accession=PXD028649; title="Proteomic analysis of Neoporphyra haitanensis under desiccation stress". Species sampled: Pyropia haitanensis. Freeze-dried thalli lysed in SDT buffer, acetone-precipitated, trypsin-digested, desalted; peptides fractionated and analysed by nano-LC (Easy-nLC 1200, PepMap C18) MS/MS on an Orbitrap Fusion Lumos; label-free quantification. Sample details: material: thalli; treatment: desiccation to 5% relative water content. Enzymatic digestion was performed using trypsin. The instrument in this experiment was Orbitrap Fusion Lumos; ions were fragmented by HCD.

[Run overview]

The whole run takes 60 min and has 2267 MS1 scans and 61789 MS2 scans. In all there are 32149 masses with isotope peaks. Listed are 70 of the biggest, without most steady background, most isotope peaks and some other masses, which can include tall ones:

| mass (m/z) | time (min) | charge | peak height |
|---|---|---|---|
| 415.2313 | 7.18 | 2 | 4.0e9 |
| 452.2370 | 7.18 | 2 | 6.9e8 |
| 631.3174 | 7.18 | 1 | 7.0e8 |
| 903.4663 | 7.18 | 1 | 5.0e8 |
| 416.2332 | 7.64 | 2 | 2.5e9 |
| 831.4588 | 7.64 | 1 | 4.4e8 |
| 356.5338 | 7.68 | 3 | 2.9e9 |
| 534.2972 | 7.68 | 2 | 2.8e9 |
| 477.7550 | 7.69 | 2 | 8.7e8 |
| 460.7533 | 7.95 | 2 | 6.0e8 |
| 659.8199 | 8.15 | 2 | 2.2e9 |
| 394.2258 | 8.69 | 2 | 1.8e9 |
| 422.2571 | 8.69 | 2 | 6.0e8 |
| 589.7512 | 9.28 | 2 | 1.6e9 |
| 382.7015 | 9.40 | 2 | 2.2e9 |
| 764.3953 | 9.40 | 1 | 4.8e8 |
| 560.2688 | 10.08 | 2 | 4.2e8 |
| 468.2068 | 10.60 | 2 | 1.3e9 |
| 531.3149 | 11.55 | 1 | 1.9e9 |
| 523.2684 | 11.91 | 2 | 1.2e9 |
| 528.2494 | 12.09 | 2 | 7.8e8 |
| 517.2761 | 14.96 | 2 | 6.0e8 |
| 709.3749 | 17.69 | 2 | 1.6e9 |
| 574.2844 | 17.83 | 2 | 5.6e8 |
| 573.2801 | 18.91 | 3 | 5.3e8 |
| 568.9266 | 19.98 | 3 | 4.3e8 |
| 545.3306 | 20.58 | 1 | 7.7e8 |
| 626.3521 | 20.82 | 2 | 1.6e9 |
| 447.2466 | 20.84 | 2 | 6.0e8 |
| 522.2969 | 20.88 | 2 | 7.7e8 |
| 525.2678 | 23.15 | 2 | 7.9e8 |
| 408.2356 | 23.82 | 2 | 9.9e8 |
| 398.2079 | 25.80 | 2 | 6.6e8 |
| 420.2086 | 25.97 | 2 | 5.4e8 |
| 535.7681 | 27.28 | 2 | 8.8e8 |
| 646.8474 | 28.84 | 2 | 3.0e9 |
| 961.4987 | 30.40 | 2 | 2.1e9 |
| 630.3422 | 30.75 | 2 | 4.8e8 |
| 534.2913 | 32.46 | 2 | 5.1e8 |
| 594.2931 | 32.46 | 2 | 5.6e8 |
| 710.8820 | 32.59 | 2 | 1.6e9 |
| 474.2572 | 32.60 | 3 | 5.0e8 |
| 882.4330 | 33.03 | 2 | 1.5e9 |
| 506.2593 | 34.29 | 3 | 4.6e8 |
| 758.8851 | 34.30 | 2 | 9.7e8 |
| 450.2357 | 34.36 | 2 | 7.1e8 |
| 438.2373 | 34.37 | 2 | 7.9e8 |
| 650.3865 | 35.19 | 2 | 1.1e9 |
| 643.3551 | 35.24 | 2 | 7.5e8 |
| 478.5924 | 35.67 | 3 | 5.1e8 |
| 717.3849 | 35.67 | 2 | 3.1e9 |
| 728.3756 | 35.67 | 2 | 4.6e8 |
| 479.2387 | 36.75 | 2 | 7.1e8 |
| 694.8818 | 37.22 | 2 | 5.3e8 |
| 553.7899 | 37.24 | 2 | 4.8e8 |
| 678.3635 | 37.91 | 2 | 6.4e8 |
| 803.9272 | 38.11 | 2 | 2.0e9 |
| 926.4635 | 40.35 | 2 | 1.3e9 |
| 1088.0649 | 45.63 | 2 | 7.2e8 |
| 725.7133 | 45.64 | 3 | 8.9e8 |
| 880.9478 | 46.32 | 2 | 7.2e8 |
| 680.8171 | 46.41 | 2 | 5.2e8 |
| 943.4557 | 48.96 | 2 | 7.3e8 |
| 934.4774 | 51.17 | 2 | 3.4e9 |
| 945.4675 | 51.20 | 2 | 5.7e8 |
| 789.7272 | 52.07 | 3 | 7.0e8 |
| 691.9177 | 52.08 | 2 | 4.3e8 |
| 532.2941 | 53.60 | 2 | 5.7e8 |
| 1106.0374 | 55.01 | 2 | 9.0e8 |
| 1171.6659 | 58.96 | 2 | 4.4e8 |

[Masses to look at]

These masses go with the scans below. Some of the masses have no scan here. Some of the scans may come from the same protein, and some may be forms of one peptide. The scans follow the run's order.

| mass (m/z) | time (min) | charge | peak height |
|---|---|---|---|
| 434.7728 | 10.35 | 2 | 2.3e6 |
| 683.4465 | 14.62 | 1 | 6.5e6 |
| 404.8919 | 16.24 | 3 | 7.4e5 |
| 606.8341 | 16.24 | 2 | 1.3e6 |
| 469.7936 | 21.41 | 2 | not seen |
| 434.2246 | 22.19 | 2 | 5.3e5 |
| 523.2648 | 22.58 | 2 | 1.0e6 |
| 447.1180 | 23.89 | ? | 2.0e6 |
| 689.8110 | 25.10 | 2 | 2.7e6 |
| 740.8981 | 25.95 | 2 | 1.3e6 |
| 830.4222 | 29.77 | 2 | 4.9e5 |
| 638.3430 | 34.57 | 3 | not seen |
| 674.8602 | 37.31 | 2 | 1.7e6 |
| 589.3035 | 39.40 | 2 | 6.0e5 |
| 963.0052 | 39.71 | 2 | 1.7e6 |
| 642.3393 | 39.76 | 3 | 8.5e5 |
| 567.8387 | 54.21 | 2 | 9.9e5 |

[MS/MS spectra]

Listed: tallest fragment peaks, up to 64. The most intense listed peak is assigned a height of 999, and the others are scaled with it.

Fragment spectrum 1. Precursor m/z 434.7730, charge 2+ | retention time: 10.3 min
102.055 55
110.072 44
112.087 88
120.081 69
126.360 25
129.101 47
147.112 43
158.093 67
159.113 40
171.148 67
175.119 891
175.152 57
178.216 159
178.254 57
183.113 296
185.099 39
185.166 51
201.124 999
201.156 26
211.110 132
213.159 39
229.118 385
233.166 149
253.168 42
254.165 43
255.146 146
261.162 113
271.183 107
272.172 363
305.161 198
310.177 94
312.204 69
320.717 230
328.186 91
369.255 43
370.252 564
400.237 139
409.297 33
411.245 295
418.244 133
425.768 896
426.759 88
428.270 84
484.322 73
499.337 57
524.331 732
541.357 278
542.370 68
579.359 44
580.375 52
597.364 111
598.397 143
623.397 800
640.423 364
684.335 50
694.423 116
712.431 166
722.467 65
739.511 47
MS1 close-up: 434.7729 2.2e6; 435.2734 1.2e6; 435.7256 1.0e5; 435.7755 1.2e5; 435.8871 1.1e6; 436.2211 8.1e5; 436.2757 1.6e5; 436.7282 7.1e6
Interpreted peaks: a1 (102.055) | imm(R-NH3) (112.087) | y1-NH3 (158.093) | y1 (175.119) | int(VL-CO) (185.166) | a2 (201.124) | b2-H2O (211.110) | int(VL) (213.159) | b2 (229.118) | y2-NH3 (255.146) | y4 2+ (271.183) | y2 (272.172) | b3-H2O (310.177) | y5-NH3 2+ (312.204) | y5 2+ (320.717) | b3 (328.186) | y6 2+ (370.252) | y3-NH3 (411.245) | precursor-H2O 2+ (425.768) | y3 (428.270) | y4-NH3 (524.331) | y4 (541.357) | b5-H2O (579.359) | b5 (597.364) | y5-NH3 (623.397) | y5 (640.423) | b6 (694.423) | y6-NH3 (722.467)
Possible peptides:
  EVVLRPR | 99%

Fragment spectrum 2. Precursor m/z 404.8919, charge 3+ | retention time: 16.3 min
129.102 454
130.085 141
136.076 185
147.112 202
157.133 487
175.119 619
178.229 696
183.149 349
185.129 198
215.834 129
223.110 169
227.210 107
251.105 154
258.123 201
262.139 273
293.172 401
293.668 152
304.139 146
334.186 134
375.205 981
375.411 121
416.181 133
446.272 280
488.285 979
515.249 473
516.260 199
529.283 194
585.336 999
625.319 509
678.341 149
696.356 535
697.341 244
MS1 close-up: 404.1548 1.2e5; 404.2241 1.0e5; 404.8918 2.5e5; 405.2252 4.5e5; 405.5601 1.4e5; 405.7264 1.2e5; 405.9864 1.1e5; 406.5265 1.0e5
Interpreted peaks: int(LA-CO) (157.133) | y1 (175.119) | int(LA) (185.129) | b5 2+ (258.123) | y5 2+ (293.172) | y3 (375.205) | int(KGDD) (416.181) | y4 (488.285) | b5 (515.249) | y5 (585.336)
Possible peptides:
  VKGDDIPLAER | 90%

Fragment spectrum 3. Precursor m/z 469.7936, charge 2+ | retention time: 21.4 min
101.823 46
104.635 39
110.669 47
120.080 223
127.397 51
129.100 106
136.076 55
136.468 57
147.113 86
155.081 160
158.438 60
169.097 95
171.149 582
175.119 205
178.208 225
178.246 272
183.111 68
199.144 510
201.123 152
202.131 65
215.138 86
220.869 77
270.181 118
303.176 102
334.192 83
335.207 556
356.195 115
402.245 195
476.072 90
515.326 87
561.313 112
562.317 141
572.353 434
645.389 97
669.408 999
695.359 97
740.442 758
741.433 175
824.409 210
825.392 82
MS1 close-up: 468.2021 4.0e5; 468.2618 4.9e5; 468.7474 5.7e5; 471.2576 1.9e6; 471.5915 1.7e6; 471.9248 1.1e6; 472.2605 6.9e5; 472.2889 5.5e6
Interpreted peaks: int(PG) (155.081) | int(AP) (169.097) | a2 (171.149) | y1 (175.119) | b2 (199.144) | b3 (270.181) | y3 (303.176) | y7 2+ (335.207) | y4 (402.245) | y5 (515.326) | y6 (572.353) | y7 (669.408) | y8 (740.442)
Possible peptides:
  VVAPGIVGAR | 99%

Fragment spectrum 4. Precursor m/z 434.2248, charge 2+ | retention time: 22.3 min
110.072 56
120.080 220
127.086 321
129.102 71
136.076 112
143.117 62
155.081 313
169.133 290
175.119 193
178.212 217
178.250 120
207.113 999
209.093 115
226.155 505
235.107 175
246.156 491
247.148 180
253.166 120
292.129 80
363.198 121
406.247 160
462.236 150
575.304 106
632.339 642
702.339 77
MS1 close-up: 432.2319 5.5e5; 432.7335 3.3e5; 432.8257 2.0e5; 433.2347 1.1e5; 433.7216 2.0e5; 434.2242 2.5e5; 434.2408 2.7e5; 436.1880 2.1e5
Interpreted peaks: imm(F) (120.080) | y1 (175.119) | a2 (207.113) | b2 (235.107) | y2 (246.156) | b3 (292.129) | y4 (462.236) | y5 (575.304) | y6 (632.339)
Possible peptides:
  SFGLTDAR isolated at M+1 | 99%

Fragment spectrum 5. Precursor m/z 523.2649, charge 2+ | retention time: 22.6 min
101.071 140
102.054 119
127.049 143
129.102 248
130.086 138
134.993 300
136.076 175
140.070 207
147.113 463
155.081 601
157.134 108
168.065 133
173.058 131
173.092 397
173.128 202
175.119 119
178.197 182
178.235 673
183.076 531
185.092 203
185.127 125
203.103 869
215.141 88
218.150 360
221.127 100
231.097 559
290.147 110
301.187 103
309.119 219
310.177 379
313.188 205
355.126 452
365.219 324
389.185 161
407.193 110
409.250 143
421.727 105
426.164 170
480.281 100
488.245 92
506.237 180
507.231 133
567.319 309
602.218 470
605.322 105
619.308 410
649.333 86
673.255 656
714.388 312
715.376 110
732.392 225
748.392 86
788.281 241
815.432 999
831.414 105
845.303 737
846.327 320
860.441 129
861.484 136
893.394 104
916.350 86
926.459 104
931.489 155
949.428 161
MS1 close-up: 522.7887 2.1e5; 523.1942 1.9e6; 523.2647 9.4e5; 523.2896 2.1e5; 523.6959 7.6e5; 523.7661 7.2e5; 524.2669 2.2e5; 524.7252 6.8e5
Interpreted peaks: imm(E) (102.054) | y1-H2O (129.102) | y1-NH3 (130.086) | imm(Y) (136.076) | y1 (147.113) | a2 (203.103) | b2 (231.097) | y2 (310.177) | int(TFSA) (407.193) | y3 (409.250) | y4 (480.281) | y5 (567.319) | y6 (714.388) | y7 (815.432) | y8-H2O (926.459)
Possible peptides:
  TETFSAVYK | 99%

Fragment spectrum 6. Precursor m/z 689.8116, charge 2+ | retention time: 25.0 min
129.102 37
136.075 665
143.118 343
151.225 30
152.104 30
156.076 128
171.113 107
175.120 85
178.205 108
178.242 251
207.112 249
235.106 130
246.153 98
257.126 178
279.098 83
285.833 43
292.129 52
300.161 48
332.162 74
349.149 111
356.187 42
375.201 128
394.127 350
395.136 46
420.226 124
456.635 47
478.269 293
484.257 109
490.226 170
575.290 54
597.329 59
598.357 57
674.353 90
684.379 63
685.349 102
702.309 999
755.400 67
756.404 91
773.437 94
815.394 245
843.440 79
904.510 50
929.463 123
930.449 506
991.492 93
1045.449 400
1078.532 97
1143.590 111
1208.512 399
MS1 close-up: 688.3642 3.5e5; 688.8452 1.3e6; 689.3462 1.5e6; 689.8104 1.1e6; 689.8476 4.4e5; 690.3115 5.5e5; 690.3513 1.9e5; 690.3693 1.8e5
Interpreted peaks: imm(Y) (136.075) | a2 (143.118) | b2 (171.113) | y1 (175.120) | int(YD) (279.098) | y3 (375.201) | int(YDD) (394.127) | y4 (490.226) | y6 (702.309) | y7 (815.394) | y9 (1045.449) | y10 (1208.512)
Possible peptides:
  AVYDDLPN(deam)DEAR | 98%

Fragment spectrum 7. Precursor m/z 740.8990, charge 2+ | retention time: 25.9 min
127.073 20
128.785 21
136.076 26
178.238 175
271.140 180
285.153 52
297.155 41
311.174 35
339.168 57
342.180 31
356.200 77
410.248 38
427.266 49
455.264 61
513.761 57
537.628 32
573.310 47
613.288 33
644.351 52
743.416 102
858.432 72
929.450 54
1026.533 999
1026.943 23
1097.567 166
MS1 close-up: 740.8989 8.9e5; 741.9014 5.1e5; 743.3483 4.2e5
Interpreted peaks: b3 (271.140) | int(GNL) (285.153) | a5 (427.266) | b5 (455.264) | y6 (573.310) | y7 (644.351) | y8 (743.416) | y9 (858.432) | y11 (1026.533) | y12 (1097.567)
Possible peptides:
  VGNLAPADVAANAAAR | 90%

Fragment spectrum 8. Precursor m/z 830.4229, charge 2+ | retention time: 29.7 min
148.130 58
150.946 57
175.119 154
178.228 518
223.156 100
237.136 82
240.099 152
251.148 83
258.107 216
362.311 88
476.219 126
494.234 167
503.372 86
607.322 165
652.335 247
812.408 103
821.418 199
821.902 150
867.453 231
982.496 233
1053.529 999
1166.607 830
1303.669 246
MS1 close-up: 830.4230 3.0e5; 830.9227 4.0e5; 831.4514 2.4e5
Interpreted peaks: y1 (175.119) | int(HL-CO) (223.156) | int(VH) (237.136) | b2-H2O (240.099) | int(HL) (251.148) | b2 (258.107) | b4-H2O (476.219) | b4 (494.234) | b5 (607.322) | y11 2+ (652.335) | precursor-H2O 2+ (821.418) | precursor-NH3 2+ (821.902) | y7 (867.453) | y8 (982.496) | y9 (1053.529) | y10 (1166.607) | y11 (1303.669)
Possible peptides:
  EQVHLADTSEYIVR | 99%

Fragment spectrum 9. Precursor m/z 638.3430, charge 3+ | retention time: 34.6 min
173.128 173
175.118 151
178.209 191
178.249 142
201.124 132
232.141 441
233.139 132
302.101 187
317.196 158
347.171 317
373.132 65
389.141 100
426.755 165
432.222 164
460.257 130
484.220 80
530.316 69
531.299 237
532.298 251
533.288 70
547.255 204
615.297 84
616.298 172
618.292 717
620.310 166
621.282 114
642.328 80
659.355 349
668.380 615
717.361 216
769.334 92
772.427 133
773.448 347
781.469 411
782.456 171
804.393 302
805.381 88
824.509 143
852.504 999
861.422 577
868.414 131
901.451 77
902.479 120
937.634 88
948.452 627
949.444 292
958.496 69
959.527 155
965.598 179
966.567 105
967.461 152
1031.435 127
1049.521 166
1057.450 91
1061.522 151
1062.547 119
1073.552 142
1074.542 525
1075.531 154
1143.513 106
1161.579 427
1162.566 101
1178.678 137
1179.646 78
Interpreted peaks: y1 (175.118) | int(LS) (201.124) | int(ADD) (302.101) | y3 (317.196) | b8 2+ (426.755) | y4 (432.222) | y5 (547.255) | y6 (618.292) | b6 (668.380) | y7 (717.361) | b7 (781.469) | y8 (804.393) | a8 (824.509) | b8 (852.504) | y9 (861.422) | y10 (948.452) | b9 (965.598) | y11 (1061.522) | b12-H2O (1178.678) | b12-NH3 (1179.646)
Possible peptides:
  LRPSVDIALSGSVADDAAR | 99%

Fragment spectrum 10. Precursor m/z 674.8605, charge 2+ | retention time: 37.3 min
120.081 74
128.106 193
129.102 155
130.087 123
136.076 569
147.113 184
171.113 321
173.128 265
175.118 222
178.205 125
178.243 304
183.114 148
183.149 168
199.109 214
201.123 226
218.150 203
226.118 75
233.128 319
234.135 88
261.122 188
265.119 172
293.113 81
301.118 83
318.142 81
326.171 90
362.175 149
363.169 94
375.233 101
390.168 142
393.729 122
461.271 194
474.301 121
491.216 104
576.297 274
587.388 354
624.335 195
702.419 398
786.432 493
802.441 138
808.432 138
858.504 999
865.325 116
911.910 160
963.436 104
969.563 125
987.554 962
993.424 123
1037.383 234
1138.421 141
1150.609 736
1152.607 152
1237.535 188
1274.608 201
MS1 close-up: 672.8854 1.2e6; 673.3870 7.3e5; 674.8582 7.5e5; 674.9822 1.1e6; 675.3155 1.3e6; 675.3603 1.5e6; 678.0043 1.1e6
Interpreted peaks: nothing assigned
Possible peptides: none found

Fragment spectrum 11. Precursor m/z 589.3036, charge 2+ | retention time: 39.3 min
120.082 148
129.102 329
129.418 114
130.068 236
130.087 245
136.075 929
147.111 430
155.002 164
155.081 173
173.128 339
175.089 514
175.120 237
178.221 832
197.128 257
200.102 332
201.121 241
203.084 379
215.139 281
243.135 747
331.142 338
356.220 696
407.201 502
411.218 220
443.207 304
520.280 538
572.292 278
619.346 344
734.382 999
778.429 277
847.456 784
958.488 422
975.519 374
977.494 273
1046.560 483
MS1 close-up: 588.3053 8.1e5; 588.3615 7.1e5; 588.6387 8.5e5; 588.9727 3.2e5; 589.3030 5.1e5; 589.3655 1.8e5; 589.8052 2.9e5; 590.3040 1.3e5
Interpreted peaks: y1-H2O (129.102) | y1-NH3 (130.087) | y1 (147.111) | a2 (175.089) | int(AQ) (200.102) | b2 (203.084) | b3 (331.142) | y3 (407.201) | y4 (520.280) | y5 (619.346) | y6 (734.382) | y7 (847.456) | y8-NH3 (958.488) | y8 (975.519) | y9 (1046.560)
Possible peptides:
  MAQIDVLMEK | 99%

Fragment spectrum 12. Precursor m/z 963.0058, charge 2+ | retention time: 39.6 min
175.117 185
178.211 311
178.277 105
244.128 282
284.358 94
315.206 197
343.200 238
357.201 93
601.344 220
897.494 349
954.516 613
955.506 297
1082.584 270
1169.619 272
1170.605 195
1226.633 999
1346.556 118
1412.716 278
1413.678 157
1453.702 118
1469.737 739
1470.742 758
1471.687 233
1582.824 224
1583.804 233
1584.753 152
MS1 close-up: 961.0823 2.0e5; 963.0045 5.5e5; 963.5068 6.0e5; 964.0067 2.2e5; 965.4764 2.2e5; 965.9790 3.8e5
Interpreted peaks: y1 (175.117) | b3 (244.128) | a4 (315.206) | b4 (343.200) | y5 (601.344) | y8 (897.494) | y9 (954.516) | y10 (1082.584) | y11 (1169.619) | y12 (1226.633) | y13 (1412.716) | y14 (1469.737) | y14 isotope (1470.742) | y15 (1582.824)
Possible peptides:
  SVGVIGWGSQGPAQAQNLR | 99%

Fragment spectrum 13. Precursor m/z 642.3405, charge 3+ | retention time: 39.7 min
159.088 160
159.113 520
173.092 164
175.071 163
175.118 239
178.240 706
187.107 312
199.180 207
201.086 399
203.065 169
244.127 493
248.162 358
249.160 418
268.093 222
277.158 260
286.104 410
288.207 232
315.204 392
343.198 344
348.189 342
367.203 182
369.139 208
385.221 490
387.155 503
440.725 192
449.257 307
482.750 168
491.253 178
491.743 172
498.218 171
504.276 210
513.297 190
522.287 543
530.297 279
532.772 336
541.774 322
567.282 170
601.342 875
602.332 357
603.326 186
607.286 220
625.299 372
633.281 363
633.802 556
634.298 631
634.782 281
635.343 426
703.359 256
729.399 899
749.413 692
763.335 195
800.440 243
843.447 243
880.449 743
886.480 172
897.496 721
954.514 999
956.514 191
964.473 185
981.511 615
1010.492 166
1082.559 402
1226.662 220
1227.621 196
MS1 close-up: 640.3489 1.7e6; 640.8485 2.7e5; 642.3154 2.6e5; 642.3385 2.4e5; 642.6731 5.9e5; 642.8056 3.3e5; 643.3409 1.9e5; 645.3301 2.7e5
The same neutral mass as scan 12, in a different charge state and at about the same time. The peaks in common include scan 12's b3, b4, y1, y5, y8, y9 and y10.
Interpreted peaks: a2 (159.113) | y1 (175.118) | b2 (187.107) | b3 (244.127) | y2 (288.207) | a4 (315.204) | b4 (343.198) | y3-NH3 (385.221) | y8 2+ (449.257) | b6 (513.297) | y4 (530.297) | y5 (601.342) | y6 (729.399) | y7 (800.440) | b9 (843.447) | y8-NH3 (880.449) | y8 (897.496) | y9 (954.514) | b11-H2O (1010.492) | y10 (1082.559)
Possible peptides:
  SVGVIGWGSQGPAQAQNLR | 99%

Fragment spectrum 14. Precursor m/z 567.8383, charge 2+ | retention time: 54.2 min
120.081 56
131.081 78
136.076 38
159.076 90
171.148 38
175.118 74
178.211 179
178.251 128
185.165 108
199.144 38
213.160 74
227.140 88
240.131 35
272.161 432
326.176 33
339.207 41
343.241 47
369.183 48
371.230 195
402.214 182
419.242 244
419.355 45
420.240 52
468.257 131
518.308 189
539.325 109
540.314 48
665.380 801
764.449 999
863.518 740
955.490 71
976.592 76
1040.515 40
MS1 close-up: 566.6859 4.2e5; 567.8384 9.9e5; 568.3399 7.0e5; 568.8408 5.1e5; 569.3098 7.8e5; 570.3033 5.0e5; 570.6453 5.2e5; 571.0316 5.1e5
Interpreted peaks: imm(F) (120.081) | a2 (131.081) | b2 (159.076) | int(VV-CO) (171.148) | y1 (175.118) | int(IV-CO) (185.165) | int(VV) (199.144) | int(IV) (213.160) | b3 (272.161) | b4 (371.230) | y3-NH3 (402.214) | y3 (419.242) | y4 (518.308) | y5 (665.380) | y6 (764.449) | y7 (863.518) | y8 (976.592)
Possible peptides:
  SAIVVFVPFR | 99%

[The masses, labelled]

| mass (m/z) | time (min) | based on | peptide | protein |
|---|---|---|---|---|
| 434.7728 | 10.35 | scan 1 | EVVLRPR | Uncharacterized protein (A0ACC3BHT7) |
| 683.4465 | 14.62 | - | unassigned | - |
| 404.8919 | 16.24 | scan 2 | VKGDDIPLAER | Uncharacterized protein (A0ACC3C289) |
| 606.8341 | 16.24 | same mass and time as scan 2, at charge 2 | VKGDDIPLAER | Uncharacterized protein (A0ACC3C289) |
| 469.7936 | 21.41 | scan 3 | VVAPGIVGAR | Uncharacterized protein (A0ACC3CGP5) |
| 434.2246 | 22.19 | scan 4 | SFGLTDAR isolated at M+1 | Uncharacterized protein (A0ACC3C289) |
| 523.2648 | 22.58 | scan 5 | TETFSAVYK | Uncharacterized protein (A0ACC3BVF8) |
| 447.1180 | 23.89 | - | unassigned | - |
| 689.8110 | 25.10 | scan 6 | AVYDDLPN(deam)DEAR | Uncharacterized protein (A0ACC3CH62) |
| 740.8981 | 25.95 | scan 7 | VGNLAPADVAANAAAR | Uncharacterized protein (A0ACC3CGP5) |
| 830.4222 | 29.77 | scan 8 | EQVHLADTSEYIVR | Uncharacterized protein (A0ACC3CH62) |
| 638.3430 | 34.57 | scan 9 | LRPSVDIALSGSVADDAAR | Uncharacterized protein (A0ACC3CH62) |
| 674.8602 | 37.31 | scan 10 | unassigned | - |
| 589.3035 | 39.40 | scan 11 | MAQIDVLMEK | Uncharacterized protein (A0ACC3CH62) |
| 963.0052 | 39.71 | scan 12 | SVGVIGWGSQGPAQAQNLR | Uncharacterized protein (A0ACC3CH62) |
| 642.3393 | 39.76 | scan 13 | SVGVIGWGSQGPAQAQNLR | Uncharacterized protein (A0ACC3CH62) |
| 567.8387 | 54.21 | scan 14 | SAIVVFVPFR | Uncharacterized protein (A0ACC3BVF8) |

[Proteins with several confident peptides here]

- Scans 2 and 4: 2 peptides of Uncharacterized protein (I4F81_007000, A0ACC3C289, Pyropia yezoensis). These scans cover residues 186-193 and 289-299 of its 453 residues.
- Scans 3 and 7: 2 peptides of Uncharacterized protein (I4F81_011739, A0ACC3CGP5, Pyropia yezoensis). These scans cover residues 869-884 and 1105-1114 of its 1291 residues.
- Scans 5 and 14: 2 peptides of Uncharacterized protein (I4F81_004305, A0ACC3BVF8, Pyropia yezoensis). These scans cover residues 59-68 and 170-178 of its 227 residues.
- Scans 6, 8, 9, 11, 12 and 13: 5 peptides of Uncharacterized protein (I4F81_011579, A0ACC3CH62, Pyropia yezoensis). These scans cover residues 73-86, 104-122, 348-359, 444-453 and 544-562 of its 568 residues.